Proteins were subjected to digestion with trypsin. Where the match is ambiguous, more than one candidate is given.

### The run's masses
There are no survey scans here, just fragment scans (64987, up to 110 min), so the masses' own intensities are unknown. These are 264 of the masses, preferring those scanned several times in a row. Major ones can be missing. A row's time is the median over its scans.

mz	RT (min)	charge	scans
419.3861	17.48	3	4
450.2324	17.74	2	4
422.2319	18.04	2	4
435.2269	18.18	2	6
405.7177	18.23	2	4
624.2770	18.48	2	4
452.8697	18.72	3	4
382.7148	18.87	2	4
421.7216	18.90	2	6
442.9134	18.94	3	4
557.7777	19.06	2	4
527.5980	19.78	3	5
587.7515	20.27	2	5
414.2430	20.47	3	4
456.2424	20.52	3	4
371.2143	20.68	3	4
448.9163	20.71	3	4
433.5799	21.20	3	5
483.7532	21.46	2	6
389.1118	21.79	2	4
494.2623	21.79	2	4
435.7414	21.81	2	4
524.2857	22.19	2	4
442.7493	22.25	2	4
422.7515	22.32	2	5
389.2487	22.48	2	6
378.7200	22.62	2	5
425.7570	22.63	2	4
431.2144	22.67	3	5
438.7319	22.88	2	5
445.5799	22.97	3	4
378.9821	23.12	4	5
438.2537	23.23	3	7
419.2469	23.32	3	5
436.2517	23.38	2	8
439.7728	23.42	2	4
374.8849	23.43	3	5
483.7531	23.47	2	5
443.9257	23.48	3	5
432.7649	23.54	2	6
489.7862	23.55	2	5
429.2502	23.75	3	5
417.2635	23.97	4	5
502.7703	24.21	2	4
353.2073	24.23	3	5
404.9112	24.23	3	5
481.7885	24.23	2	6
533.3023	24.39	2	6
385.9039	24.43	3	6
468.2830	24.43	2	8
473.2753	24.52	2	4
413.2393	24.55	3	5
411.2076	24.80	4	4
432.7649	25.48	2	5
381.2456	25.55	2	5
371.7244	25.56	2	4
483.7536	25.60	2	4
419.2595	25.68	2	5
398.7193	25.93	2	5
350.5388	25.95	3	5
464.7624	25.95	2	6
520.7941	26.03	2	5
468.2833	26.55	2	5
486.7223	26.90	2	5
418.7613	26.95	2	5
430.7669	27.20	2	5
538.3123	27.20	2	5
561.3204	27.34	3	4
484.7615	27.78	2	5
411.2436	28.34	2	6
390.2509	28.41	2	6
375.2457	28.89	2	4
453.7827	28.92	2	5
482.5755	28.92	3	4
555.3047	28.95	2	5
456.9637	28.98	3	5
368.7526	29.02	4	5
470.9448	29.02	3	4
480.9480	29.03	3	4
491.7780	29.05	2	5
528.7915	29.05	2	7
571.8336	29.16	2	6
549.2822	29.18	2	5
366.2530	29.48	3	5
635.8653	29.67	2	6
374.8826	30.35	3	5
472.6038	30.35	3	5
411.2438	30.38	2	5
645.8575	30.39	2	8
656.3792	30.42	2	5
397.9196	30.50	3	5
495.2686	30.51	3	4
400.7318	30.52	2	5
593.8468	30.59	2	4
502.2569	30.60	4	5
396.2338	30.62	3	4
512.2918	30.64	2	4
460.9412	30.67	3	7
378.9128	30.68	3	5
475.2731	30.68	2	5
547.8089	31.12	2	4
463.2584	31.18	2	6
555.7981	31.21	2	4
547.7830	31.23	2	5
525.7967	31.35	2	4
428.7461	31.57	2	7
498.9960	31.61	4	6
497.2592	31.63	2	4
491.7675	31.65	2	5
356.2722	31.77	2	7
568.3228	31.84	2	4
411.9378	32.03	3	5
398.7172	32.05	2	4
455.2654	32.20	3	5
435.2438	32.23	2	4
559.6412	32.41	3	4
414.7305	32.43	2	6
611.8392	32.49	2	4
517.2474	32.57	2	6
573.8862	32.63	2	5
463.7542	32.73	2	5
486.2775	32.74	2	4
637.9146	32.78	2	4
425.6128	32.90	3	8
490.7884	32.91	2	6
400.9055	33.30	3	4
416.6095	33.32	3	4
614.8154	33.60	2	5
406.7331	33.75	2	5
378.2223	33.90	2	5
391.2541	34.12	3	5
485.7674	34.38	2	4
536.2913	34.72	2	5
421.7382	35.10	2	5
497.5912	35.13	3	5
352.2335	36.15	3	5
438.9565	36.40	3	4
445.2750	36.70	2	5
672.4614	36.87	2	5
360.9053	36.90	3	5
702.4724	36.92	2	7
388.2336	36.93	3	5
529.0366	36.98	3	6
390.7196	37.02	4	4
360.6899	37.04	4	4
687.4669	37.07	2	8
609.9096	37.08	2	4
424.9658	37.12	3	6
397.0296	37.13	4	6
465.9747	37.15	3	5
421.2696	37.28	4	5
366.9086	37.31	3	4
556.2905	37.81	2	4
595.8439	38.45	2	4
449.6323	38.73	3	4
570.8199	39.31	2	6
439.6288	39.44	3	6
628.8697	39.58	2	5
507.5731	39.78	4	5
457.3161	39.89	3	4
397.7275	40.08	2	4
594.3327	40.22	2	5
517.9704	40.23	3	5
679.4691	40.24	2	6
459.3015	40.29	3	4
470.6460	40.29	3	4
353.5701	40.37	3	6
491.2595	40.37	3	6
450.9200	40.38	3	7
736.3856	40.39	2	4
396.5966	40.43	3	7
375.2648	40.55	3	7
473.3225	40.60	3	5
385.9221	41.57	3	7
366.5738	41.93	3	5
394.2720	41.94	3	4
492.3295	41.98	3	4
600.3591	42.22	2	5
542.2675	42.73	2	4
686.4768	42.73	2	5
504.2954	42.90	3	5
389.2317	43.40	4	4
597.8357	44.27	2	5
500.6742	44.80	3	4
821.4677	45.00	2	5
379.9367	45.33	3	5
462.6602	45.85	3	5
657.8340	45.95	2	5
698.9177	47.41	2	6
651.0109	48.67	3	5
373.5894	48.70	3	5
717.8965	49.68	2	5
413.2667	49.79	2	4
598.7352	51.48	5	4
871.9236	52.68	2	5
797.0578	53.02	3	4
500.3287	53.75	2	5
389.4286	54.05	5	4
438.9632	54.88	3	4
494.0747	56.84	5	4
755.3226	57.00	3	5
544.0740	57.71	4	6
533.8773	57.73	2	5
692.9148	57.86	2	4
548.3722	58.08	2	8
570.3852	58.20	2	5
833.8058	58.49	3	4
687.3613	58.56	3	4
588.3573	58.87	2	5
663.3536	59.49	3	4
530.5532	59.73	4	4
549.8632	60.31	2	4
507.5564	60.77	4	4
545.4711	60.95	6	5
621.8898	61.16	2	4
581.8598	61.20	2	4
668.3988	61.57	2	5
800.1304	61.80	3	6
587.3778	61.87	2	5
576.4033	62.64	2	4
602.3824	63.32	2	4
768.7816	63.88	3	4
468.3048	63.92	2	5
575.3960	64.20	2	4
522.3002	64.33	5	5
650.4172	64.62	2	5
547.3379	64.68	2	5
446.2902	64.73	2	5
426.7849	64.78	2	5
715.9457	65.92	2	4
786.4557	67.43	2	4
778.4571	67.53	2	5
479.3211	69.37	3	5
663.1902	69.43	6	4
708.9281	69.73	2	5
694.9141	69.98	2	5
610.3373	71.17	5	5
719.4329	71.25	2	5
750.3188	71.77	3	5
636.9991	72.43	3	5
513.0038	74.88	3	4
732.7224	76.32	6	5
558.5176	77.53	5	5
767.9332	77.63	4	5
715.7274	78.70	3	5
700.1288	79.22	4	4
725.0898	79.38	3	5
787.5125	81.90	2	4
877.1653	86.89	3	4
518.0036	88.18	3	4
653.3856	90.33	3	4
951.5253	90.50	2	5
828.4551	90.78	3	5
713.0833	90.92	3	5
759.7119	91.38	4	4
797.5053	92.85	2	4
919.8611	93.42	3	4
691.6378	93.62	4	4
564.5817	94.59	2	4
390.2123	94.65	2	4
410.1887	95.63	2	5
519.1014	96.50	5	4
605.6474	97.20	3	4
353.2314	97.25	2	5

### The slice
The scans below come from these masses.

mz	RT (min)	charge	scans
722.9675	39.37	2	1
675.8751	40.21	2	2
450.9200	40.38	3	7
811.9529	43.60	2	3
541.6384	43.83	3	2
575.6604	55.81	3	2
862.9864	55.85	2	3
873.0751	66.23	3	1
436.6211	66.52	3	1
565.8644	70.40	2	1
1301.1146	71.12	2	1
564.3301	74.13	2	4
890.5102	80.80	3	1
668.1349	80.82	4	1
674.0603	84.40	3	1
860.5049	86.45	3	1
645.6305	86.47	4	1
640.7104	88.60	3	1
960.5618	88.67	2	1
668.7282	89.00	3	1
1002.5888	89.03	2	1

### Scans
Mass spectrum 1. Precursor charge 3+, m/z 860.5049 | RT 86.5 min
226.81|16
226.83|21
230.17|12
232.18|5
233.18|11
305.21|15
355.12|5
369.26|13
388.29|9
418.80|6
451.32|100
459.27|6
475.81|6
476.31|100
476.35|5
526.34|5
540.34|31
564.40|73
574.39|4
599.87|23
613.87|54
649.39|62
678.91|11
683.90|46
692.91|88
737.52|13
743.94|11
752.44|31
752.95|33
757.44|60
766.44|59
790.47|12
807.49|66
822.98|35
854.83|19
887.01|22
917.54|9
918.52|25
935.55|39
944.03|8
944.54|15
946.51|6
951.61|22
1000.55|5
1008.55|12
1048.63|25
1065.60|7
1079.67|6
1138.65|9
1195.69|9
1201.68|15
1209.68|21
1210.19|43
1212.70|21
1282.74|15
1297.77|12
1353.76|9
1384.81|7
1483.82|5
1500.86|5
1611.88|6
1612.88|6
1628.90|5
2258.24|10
Interpretation: [+304.2071]-K[+304.2071]VDQFASFLQNELK[+304.2071], very high, 99%
What each peak is: intact tag 305.21, b1^2 369.26, b2^2 418.80, y1 451.32, y5-H2O^2 459.27, b3^2 476.31, b4^2 540.34, y2 564.40, b5^2 613.87, b6^2 649.39, b7-H2O^2 683.90, b7^2 692.91, b1 737.52, b8-H2O^2 757.44, b8^2 766.44, y4 807.49, b9^2 822.98, precursor-NH3^3 854.83, b10^2 887.01, y5-H2O 917.54, y5-NH3 918.52, y5 935.55, b11^2 944.03, b11^2 isotope 944.54, b3 951.61, b12^2 1008.55, y6 1048.63, b4 1079.67, y7 1195.69, y8 1282.74, b6 1297.77, y9 1353.76, b7 1384.81, y10-NH3 1483.82, y11-NH3 1611.88, y11-NH3 isotope 1612.88, y11 1628.90

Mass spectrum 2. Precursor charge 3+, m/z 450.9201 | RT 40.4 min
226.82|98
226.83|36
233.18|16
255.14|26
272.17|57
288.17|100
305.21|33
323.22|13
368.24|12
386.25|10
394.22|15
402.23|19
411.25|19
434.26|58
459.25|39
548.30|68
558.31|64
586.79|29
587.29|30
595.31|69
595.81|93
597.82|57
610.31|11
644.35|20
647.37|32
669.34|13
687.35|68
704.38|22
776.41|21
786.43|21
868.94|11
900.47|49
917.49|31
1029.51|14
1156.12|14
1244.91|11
Interpretation: [+304.2071]-ENVEFRPR, very high, 99%
What each peak is: y2-NH3 255.14, y2 272.17, y4^2 288.17, intact tag 305.21, y6^2 402.23, y3-NH3 411.25, b1 434.26, y7^2 459.25, b2 548.30, y4-NH3 558.31, b3 647.37, y5-NH3 687.35, y5 704.38, b4 776.41, y6-NH3 786.43, y7-NH3 900.47, y7 917.49

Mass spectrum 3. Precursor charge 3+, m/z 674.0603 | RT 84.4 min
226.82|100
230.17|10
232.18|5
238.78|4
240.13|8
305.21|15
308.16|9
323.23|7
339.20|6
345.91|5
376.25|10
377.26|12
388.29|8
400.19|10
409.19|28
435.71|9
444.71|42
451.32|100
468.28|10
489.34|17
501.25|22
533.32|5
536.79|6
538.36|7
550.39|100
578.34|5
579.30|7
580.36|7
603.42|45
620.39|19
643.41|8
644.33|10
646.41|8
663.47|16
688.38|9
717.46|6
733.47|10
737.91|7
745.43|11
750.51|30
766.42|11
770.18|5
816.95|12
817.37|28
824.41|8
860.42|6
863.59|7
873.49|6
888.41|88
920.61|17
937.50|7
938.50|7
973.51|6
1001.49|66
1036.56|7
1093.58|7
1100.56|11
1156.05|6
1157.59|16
Interpretation: [+304.2071]-YM[+15.9949]SDALVGLSLVK[+304.2071], very high, 99%
What each peak is: intact tag 305.21, y1 451.32, b1 468.28, y2 550.39, y3 663.47, y4-NH3 733.47, y4 750.51, b4 817.37, b5-CH4SO 824.41, y5 863.59, b5 888.41, y6 920.61, b6-CH4SO 937.50, b6-CH4SO isotope 938.50, b6 1001.49, b7-CH4SO 1036.56, b7 1100.56, b8 1157.59

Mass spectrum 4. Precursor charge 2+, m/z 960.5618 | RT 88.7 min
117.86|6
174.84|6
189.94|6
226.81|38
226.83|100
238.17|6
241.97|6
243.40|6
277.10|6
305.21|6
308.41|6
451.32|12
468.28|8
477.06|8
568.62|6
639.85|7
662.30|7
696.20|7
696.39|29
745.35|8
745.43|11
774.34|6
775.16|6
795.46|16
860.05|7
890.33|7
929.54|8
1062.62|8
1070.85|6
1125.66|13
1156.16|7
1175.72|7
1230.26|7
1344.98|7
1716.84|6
Interpretation: [+304.2071]-YLDVPVALMYK[+304.2071], very high, 99%
What each peak is: intact tag 305.21, y1 451.32, b1 468.28, b3 696.39, y3 745.43, b4 795.46, y5 929.54, b7 1062.62, y7 1125.66

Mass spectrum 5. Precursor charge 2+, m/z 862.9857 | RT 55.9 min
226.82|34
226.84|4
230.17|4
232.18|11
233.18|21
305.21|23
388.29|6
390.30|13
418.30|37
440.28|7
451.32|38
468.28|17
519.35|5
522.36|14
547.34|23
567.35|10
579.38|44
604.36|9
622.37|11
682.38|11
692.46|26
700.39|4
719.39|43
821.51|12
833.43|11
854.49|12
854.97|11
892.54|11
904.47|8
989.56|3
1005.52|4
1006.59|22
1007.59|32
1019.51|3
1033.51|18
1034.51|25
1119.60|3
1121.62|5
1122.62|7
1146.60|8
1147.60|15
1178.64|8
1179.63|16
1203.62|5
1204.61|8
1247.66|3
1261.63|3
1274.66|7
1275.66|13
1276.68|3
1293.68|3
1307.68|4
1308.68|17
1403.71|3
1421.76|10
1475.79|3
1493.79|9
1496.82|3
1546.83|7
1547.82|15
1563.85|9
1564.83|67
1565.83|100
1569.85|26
Interpretation: [+304.2071]-LEGN[+0.9840]NAELGAK[+304.2071], very high, 99%
What each peak is: intact tag 305.21, a1 390.30, b1 418.30, y1 451.32, a2 519.35, y2 522.36, b2 547.34, y3 579.38, b3 604.36, y4 692.46, b4 719.39, y5 821.51, b5 833.43, y6 892.54, b6 904.47, y7-NH3 989.56, a7 1005.52, y7 1006.59, b7 1033.51, y8 1121.62, b8 1146.60, y9 1178.64, b9 1203.62, b10 1274.66, y10 1307.68

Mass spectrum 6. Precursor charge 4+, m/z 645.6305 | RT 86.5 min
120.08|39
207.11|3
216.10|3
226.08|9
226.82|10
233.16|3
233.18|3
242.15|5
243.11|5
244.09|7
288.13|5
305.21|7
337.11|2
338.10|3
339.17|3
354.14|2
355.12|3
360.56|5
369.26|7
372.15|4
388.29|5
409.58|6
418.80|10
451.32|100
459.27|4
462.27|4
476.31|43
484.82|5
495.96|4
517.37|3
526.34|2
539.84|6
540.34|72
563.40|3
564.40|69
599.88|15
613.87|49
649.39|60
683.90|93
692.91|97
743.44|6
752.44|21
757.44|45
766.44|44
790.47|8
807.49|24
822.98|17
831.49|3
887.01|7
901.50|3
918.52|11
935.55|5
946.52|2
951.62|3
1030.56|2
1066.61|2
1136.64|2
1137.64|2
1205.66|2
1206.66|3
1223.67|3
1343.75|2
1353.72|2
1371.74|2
Same neutral mass as scan 1, at another charge and at about the same time. The peaks in common include that scan's b7^2, b8^2, b9^2, b10^2, y1, y2, y4 and y5.
Interpretation: [+304.2071]-K[+304.2071]VDQFASFLQNELK[+304.2071], very high, 99%
What each peak is: imm(F) 120.08, int DQ-CO 216.10, int LQ 242.15, int QN 243.11, int DQ 244.09, intact tag 305.21, int QNE-H2O 354.14, b1^2 369.26, int QNE 372.15, b2^2 418.80, y1 451.32, y5-H2O^2 459.27, b3^2 476.31, b4^2 540.34, y2 564.40, b5^2 613.87, b6^2 649.39, b7-H2O^2 683.90, b7^2 692.91, b8-H2O^2 757.44, b8^2 766.44, y4-NH3 790.47, y4 807.49, b9^2 822.98, b10^2 887.01, y5-NH3 918.52, y5 935.55, b3 951.62

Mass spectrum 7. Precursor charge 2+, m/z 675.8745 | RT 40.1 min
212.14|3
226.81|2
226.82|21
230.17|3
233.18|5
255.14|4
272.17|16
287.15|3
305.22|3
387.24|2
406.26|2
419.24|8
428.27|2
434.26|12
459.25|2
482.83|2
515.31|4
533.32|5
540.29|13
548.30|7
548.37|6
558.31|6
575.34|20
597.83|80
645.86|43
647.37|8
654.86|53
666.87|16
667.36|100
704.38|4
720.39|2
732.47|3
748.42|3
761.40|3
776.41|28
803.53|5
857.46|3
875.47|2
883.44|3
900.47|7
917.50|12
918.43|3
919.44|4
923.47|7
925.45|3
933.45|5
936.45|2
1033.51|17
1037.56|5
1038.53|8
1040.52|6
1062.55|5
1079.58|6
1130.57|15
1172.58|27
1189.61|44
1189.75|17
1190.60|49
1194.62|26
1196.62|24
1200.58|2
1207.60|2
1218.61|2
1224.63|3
The same neutral mass as scan 2, in a different charge state and at about the same time. The peaks in common include scan 2's b1, b2, b3, b4, y2, y5 and y7.
Interpretation: [+304.2071]-ENVEFRPR, very high, 99%
What each peak is: y2-NH3 255.14, y2 272.17, intact tag 305.22, a1 406.26, y3 428.27, b1 434.26, b6^2 540.29, b2 548.30, y4-NH3 558.31, y4 575.34, b3 647.37, precursor-H2O^2 666.87, precursor-NH3^2 667.36, y5 704.38, a4 748.42, b4 776.41, y7-NH3 900.47, y7 917.50, b5 923.47, b6-NH3 1062.55, b6 1079.58

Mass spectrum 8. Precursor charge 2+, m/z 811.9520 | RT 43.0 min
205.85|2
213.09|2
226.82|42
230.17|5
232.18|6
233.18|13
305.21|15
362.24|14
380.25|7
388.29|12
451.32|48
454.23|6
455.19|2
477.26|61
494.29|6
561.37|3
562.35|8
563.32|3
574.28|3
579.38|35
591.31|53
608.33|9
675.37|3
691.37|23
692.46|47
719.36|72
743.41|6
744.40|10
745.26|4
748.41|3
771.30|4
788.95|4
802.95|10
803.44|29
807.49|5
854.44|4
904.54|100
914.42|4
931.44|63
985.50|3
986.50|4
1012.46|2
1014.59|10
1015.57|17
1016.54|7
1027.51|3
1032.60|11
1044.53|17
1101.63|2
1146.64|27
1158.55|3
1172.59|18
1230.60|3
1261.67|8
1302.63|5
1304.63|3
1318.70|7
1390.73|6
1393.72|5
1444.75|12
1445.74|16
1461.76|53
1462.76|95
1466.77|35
Interpretation: [+304.2071]-GN[+0.9840]NQPDIQK[+304.2071], very high, 99%
What each peak is: int PD 213.09, intact tag 305.21, b1 362.24, y1 451.32, int QPDI 454.23, b2 477.26, y2-H2O 561.37, y2-NH3 562.35, a3 563.32, b3-NH3 574.28, y2 579.38, b3 591.31, a4 691.37, y3 692.46, b4 719.36, precursor-H2O^2 802.95, precursor-NH3^2 803.44, y4 807.49, y5 904.54, b6-NH3 914.42, b6 931.44, y6-H2O 1014.59, y6-NH3 1015.57, b7-NH3 1027.51, y6 1032.60, b7 1044.53, y7 1146.64, b8 1172.59, y8 1261.67

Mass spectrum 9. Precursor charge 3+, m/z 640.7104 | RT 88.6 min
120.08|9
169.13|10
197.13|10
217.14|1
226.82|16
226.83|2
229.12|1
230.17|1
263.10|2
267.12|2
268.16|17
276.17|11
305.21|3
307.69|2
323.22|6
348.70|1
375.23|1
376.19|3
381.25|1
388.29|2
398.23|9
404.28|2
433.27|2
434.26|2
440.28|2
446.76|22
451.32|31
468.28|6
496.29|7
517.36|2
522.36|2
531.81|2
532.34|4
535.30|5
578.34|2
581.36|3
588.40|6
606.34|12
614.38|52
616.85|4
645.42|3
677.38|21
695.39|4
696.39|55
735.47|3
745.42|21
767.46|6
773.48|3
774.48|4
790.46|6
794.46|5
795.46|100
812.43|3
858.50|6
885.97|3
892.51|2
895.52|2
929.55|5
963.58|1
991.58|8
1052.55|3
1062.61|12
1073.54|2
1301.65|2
The same neutral mass as scan 4, in a different charge state and at about the same time. Shared peaks include that scan's b1, b3, b4, b7, y1, y3 and y5.
Interpretation: [+304.2071]-YLDVPVALMYK[+304.2071], very high, 99%
What each peak is: int VP-CO 169.13, int VP 197.13, int LD 229.12, int PVA 268.16, intact tag 305.21, y2^2 307.69, int PVAL 381.25, a1 440.28, y1 451.32, b1 468.28, b2 581.36, y2 614.38, b3 696.39, y3 745.42, a4 767.46, b4 795.46, y4 858.50, b5 892.51, y5 929.55, a6 963.58, b6 991.58, b7 1062.61

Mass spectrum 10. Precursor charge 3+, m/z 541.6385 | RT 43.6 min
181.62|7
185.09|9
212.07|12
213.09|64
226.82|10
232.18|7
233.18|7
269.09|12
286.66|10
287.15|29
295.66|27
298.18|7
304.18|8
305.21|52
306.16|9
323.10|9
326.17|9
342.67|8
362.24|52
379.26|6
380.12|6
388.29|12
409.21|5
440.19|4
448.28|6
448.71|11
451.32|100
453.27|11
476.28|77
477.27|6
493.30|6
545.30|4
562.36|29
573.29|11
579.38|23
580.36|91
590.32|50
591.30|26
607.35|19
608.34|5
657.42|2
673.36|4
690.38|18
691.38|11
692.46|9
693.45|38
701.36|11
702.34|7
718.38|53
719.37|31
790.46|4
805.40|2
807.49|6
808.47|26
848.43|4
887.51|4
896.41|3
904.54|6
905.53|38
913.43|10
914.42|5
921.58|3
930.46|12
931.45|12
Interpretation: [+304.2071]-GNNQPDIQ[+0.9840]K[+304.2071], very high, 98%
What each peak is: int PD-CO 185.09, int PD 213.09, intact tag 305.21, int PDI 326.17, b1 362.24, a2 448.28, y1 451.32, y5^2 453.27, b2 476.28, b3-NH3 573.29, y2 580.36, b3 590.32, a4 690.38, y3 693.45, b4-NH3 701.36, b4 718.38, y4-H2O 790.46, y4 808.47, y5-H2O 887.51, y5 905.53, b6-NH3 913.43, b6 930.46

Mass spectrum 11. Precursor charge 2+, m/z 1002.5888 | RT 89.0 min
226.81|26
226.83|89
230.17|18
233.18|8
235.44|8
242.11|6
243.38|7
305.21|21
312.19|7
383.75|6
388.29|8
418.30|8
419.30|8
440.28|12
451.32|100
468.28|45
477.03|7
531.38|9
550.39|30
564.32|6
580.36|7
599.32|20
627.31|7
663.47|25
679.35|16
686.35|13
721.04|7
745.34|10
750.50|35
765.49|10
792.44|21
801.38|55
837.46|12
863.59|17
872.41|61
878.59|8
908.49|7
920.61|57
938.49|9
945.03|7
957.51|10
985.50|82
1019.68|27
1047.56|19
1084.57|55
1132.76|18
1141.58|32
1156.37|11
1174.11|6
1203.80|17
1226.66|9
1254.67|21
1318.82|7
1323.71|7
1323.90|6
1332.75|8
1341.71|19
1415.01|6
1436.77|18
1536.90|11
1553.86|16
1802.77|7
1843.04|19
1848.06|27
Against scan 3, the neutral mass is about 16.00 Da lighter. Recurring here: scan 3's b1, y1, y2, y3, y4, y5 and y6. Moved by the same mass: scan 3's b4 to 801.38, b5 to 872.41, b6 to 985.50, b7 to 1084.57, b8 to 1141.58.
Interpretation: [+304.2071]-YMSDALVGLSLVK[+304.2071], very high, 99%
What each peak is: intact tag 305.21, a1 440.28, y1 451.32, b1 468.28, y2 550.39, b2 599.32, y3 663.47, b3 686.35, y4 750.50, b4 801.38, y5 863.59, b5 872.41, y6 920.61, a6 957.51, b6 985.50, y7 1019.68, b7 1084.57, y8 1132.76, b8 1141.58, y9 1203.80, b9 1254.67, y10 1318.82, b10 1341.71, b11-H2O 1436.77, y12 1536.90, b12 1553.86

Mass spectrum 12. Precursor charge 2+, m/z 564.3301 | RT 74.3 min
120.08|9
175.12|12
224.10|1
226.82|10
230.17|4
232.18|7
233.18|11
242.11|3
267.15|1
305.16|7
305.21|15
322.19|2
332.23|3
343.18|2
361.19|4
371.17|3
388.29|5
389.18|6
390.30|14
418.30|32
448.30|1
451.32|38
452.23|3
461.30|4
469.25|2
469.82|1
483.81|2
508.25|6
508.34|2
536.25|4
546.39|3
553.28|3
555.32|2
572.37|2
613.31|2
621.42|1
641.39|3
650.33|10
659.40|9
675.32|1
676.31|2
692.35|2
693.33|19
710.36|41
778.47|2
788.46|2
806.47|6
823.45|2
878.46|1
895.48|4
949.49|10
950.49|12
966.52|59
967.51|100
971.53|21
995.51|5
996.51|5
Interpretation: [+304.2071]-IPGSFFR, very high, 99%
What each peak is: imm(F) 120.08, y1 175.12, int PGS-H2O 224.10, int PGS 242.11, y2-NH3 305.16, intact tag 305.21, y2 322.19, int PGSF 389.18, a1 390.30, b1 418.30, y3-NH3 452.23, y3 469.25, int PGSFF 536.25, precursor-H2O^2 555.32, b3 572.37, y5 613.31, b4-H2O 641.39, b4 659.40, y6-H2O 692.35, y6-NH3 693.33, y6 710.36, a5 778.47, b5-H2O 788.46, b5 806.47

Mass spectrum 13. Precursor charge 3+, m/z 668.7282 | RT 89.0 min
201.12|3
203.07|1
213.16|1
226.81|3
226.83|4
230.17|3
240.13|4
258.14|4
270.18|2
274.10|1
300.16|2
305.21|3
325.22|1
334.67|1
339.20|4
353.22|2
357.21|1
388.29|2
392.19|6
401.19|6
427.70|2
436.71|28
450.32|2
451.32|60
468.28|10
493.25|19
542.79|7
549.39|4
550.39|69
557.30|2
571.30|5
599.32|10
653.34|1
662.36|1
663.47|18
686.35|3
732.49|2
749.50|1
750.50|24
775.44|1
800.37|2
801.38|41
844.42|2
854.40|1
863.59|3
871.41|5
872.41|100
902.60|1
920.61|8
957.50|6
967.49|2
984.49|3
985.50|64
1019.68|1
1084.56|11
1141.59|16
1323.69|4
Same neutral mass as scan 11, at another charge and at about the same time. Recurring here: that scan's b8, y1, y2, y3, y4, y5, y6 and y7.
Interpretation: [+304.2071]-YMSDALVGLSLVK[+304.2071], very high, 99%
What each peak is: int LS 201.12, int SD 203.07, int LV 213.16, int GLS-H2O 240.13, int GLS 258.14, int LVG 270.18, int SDA 274.10, intact tag 305.21, int VGLS 357.21, y1 451.32, b1 468.28, y2 550.39, b2 599.32, y3 663.47, b3 686.35, y4-H2O 732.49, y4 750.50, b4 801.38, a5 844.42, b5-H2O 854.40, y5 863.59, b5 872.41, y6-H2O 902.60, y6 920.61, a6 957.50, b6-H2O 967.49, b6 985.50, y7 1019.68, b7 1084.56, b8 1141.59, b10-H2O 1323.69

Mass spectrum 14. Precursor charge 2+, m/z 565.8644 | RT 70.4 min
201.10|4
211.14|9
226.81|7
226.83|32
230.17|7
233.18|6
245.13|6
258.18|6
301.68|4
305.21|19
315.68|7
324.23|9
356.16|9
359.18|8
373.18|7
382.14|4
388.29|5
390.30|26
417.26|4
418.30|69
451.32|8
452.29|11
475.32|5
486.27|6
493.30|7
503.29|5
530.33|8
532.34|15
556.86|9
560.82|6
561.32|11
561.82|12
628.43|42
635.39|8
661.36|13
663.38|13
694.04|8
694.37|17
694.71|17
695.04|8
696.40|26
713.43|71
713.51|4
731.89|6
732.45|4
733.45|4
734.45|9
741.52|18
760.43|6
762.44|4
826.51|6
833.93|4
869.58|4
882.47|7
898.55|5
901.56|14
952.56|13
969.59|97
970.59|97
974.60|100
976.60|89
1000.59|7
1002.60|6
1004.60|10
Interpretation: [+304.2071]-LPLLQSR, very low, 35%
What each peak is: y2-NH3 245.13, intact tag 305.21, int PLL 324.23, y3-NH3 373.18, a1 390.30, b1 418.30, int PLLQ 452.29, y4-NH3 486.27, y4 503.29, precursor-H2O^2 556.86, b3 628.43, y6-NH3 696.40, y6 713.43, b4 741.52, b5 869.58

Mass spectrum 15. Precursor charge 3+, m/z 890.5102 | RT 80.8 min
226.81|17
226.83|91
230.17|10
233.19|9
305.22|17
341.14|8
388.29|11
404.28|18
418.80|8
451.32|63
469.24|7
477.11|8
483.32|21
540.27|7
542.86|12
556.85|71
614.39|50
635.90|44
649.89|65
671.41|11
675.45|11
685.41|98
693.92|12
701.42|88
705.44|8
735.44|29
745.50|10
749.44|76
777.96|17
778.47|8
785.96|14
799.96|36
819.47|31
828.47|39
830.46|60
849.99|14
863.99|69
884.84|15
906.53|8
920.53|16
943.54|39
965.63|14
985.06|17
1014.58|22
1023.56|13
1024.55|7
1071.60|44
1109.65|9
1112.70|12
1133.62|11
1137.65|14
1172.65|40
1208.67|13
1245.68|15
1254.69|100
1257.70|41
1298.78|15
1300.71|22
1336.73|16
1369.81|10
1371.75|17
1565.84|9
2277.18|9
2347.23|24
Interpretation: [+304.2071]-VK[+304.2071]EFWAQTGALESYK[+304.2071], very high, 99%
What each peak is: intact tag 305.22, b1 404.28, b2^2 418.80, y1 451.32, b3^2 483.32, b4^2 556.85, y2 614.39, b5^2 649.89, b6^2 685.41, y3 701.42, b7^2 749.44, b8^2 799.96, b9-H2O^2 819.47, b9^2 828.47, y4 830.46, b10^2 863.99, precursor-NH3^3 884.84, b11^2 920.53, y5 943.54, b3 965.63, b12^2 985.06, y6 1014.58, y7 1071.60, b4 1112.70, y14^2 1133.62, y8 1172.65, b5 1298.78, y9 1300.71, b6 1369.81, y10 1371.75

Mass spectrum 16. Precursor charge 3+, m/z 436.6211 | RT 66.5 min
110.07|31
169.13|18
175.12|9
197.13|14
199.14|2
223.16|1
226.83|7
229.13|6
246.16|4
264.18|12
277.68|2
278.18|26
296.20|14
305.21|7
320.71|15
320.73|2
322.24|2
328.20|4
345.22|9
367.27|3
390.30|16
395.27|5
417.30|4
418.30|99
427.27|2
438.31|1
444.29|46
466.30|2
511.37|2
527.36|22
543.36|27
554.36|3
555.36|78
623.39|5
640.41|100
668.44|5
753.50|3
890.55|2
Interpretation: [+304.2071]-LHIPVVVAR, very high, 99%
What each peak is: imm(H) 110.07, int PV-CO 169.13, y1 175.12, int PV 197.13, int VV 199.14, y2-NH3 229.13, y2 246.16, b2^2 278.18, int PVV 296.20, intact tag 305.21, y6^2 320.71, y3-NH3 328.20, y3 345.22, a1 390.30, int PVVV 395.27, b1 418.30, y4-NH3 427.27, y4 444.29, int PVVVA 466.30, a2 527.36, y5 543.36, b2 555.36, y6-NH3 623.39, y6 640.41, b3 668.44, y7 753.50, y8 890.55

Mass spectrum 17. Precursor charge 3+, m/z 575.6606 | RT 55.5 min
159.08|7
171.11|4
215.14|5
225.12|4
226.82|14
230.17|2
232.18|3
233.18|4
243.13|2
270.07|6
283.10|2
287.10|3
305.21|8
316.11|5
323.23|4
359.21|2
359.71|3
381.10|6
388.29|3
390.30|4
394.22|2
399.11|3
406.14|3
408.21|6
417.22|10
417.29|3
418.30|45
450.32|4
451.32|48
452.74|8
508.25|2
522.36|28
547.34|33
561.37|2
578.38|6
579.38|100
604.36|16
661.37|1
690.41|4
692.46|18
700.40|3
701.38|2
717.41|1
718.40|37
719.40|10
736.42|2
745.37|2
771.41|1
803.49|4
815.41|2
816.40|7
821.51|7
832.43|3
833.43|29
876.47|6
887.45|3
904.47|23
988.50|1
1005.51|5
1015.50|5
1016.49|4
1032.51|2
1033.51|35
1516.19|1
The same neutral mass as scan 5, at another charge and at about the same time. A modification may sit on another residue here, which would move the fragments between the two sites. Shared peaks include scan 5's b5, b6, b7, y1, y2, y3, y4 and y5.
Interpretation: [+304.2071]-LEGNN[+0.9840]AELGAK[+304.2071], very high, 98%
What each peak is: int LG 171.11, int EL-CO 215.14, int EL-H2O 225.12, int EL 243.13, int GNN[+0.9840] 287.10, intact tag 305.21, int N[+0.9840]AE 316.11, a1 390.30, b1 418.30, y1 451.32, y2 522.36, b2 547.34, y3-H2O 561.37, y3 579.38, b3 604.36, a4 690.41, y4 692.46, b4-H2O 700.40, b4-NH3 701.38, b4 718.40, y5-H2O 803.49, b5-NH3 816.40, y5 821.51, b5 833.43, a6 876.47, b6-NH3 887.45, b6 904.47, a7 1005.51, b7-H2O 1015.50, b7-NH3 1016.49, b7 1033.51

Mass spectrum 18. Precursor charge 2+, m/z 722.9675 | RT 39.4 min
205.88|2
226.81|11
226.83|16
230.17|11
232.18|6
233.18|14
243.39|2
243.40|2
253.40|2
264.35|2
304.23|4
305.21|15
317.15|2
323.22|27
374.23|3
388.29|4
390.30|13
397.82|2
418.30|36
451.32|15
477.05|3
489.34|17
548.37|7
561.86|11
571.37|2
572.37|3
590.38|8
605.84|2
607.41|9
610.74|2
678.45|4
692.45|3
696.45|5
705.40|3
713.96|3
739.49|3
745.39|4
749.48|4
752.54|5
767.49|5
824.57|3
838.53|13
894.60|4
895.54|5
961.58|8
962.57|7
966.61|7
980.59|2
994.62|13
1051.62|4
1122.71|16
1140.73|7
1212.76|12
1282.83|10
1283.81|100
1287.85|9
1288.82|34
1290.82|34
Interpretation: [+42.0106]-LTIAVRAARK[+304.2071], high, 90%
What each peak is: intact tag 305.21, y1 451.32, y3 678.45, b6 696.45, precursor-H2O^2 713.96, a7 739.49, y4 749.48, b7 767.49, b8 838.53, b9 994.62

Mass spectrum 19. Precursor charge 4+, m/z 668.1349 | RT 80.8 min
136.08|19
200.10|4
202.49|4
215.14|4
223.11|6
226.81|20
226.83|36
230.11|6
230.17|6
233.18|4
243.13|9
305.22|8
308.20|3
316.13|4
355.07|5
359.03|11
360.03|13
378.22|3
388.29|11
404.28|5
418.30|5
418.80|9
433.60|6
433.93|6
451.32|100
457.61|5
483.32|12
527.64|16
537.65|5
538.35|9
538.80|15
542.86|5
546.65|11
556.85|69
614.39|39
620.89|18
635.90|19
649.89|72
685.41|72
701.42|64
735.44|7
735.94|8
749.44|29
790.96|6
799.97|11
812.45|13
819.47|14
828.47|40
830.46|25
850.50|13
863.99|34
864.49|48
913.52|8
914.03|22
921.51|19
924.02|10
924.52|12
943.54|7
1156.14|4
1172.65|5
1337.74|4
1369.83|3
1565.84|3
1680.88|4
Same neutral mass as scan 15, in a different charge state and at about the same time. Recurring here: scan 15's b9^2, b10^2, y1, y2, y3, y4, y5 and y8.
Interpretation: [+304.2071]-VK[+304.2071]EFWAQTGALESYK[+304.2071], very high, 99%
What each peak is: imm(Y) 136.08, int AQ 200.10, int LE-CO 215.14, int QT 230.11, int LE 243.13, intact tag 305.22, b1 404.28, b2^2 418.80, y1 451.32, b3^2 483.32, b4^2 556.85, y2 614.39, b5^2 649.89, b6^2 685.41, y3 701.42, b7^2 749.44, b8-H2O^2 790.96, b8^2 799.97, y4-H2O 812.45, b9-H2O^2 819.47, b9^2 828.47, y4 830.46, b10^2 863.99, b10^2 isotope 864.49, y5 943.54, y8 1172.65, b6 1369.83

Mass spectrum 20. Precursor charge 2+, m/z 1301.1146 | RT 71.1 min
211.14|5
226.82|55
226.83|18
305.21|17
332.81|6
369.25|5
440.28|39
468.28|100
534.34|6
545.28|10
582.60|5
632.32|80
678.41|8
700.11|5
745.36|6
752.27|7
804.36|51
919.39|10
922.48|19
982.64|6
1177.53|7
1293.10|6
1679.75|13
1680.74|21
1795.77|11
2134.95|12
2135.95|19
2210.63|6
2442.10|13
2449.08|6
Interpretation: [+304.2071]-YPLEDGQGNFGSIDGDSPAAMR, high, 90%
What each peak is: int PL 211.14, intact tag 305.21, a1 440.28, b1 468.28, y5 545.28, y6 632.32, b3 678.41, y8 804.36, y9 919.39, b5 922.48, y17 1679.75, y17 isotope 1680.74

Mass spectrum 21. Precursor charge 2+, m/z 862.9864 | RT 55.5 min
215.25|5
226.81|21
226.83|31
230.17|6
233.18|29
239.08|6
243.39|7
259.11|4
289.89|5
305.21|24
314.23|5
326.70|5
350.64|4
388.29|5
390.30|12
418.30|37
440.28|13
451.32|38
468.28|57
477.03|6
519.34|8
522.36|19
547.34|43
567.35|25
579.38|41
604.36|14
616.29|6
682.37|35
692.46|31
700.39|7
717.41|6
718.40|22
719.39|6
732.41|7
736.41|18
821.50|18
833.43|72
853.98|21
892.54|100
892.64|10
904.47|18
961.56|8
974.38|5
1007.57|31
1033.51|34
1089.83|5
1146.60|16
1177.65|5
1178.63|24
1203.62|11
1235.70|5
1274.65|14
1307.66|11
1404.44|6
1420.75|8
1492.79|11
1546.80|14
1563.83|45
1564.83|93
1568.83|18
The same precursor as scan 5 and at about the same time. A modification may sit on another residue here, which would move the fragments between the two sites. Shared peaks include scan 5's y1, y2, y3, y4, y5, y6, y9 and y10.
Interpretation: [+304.2071]-LEGNN[+0.9840]AELGAK[+304.2071], very high, 99%
What each peak is: intact tag 305.21, a1 390.30, b1 418.30, y1 451.32, a2 519.34, y2 522.36, b2 547.34, y3 579.38, b3 604.36, y4 692.46, b4-H2O 700.39, b4 718.40, y5 821.50, b5 833.43, precursor-H2O^2 853.98, y6 892.54, b6 904.47, y7 1007.57, b7 1033.51, b8 1146.60, y9 1178.63, b9 1203.62, b10 1274.65, y10 1307.66

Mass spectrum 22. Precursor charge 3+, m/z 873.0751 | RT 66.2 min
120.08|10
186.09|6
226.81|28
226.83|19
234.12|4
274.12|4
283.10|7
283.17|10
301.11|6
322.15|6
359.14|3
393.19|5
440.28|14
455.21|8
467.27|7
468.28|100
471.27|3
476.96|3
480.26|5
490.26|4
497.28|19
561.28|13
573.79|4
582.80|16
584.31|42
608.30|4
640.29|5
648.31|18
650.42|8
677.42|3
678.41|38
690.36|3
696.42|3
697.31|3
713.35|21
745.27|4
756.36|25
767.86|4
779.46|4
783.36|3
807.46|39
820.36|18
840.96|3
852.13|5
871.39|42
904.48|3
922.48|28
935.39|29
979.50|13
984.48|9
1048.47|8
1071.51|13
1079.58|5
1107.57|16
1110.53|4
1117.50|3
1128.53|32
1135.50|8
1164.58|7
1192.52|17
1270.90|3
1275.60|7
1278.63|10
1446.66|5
Compared with scan 20, this peptide measures about 15.99 Da heavier. Recurring here: scan 20's b1, b3 and b5. Shifted by that mass: that scan's y5 to 561.28, y6 to 648.31, y8 to 820.36, y9 to 935.39.
Interpretation: [+304.2071]-YPLEDGQGNFGSIDGDSPAAM[+15.9949]R, very high, 99%
What each peak is: imm(F) 120.08, int GQ 186.09, int DGQ 301.11, y2 322.15, y3 393.19, a1 440.28, int PLED 455.21, b1 468.28, y5-CH4SO 497.28, y5 561.28, y6-CH4SO 584.31, int PLEDGQ 640.29, y6 648.31, a3 650.42, b3 678.41, y8-CH4SO 756.36, a4 779.46, b4 807.46, y8 820.36, y9-CH4SO 871.39, b5-H2O 904.48, b5 922.48, y9 935.39, b6 979.50, y10-CH4SO 984.48, y10 1048.47, y11-CH4SO 1071.51, b7 1107.57, y11-H2O 1117.50, y12-CH4SO 1128.53, y11 1135.50, b8 1164.58, y12 1192.52, y13-CH4SO 1275.60, b9 1278.63, y15-CH4SO 1446.66

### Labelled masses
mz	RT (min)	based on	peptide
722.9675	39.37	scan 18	[+42.0106]-LTIAVRAARK[+304.2071]
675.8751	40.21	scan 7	[+304.2071]-ENVEFRPR
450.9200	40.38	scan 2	[+304.2071]-ENVEFRPR
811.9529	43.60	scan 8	[+304.2071]-GN[+0.9840]NQPDIQK[+304.2071]
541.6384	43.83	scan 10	[+304.2071]-GNNQPDIQ[+0.9840]K[+304.2071]
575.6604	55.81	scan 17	[+304.2071]-LEGNN[+0.9840]AELGAK[+304.2071]
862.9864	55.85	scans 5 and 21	[+304.2071]-LEGN[+0.9840]NAELGAK[+304.2071]
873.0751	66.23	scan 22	[+304.2071]-YPLEDGQGNFGSIDGDSPAAM[+15.9949]R
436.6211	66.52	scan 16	[+304.2071]-LHIPVVVAR
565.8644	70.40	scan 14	[+304.2071]-LPLLQSR (only a guess)
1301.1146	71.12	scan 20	[+304.2071]-YPLEDGQGNFGSIDGDSPAAMR
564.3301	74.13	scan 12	[+304.2071]-IPGSFFR
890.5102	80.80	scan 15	[+304.2071]-VK[+304.2071]EFWAQTGALESYK[+304.2071]
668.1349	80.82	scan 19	[+304.2071]-VK[+304.2071]EFWAQTGALESYK[+304.2071]
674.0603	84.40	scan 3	[+304.2071]-YM[+15.9949]SDALVGLSLVK[+304.2071]
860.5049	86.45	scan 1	[+304.2071]-K[+304.2071]VDQFASFLQNELK[+304.2071]
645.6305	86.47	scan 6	[+304.2071]-K[+304.2071]VDQFASFLQNELK[+304.2071]
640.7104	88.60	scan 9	[+304.2071]-YLDVPVALMYK[+304.2071]
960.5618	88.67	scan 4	[+304.2071]-YLDVPVALMYK[+304.2071]
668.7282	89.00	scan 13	[+304.2071]-YMSDALVGLSLVK[+304.2071]
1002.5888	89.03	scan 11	[+304.2071]-YMSDALVGLSLVK[+304.2071]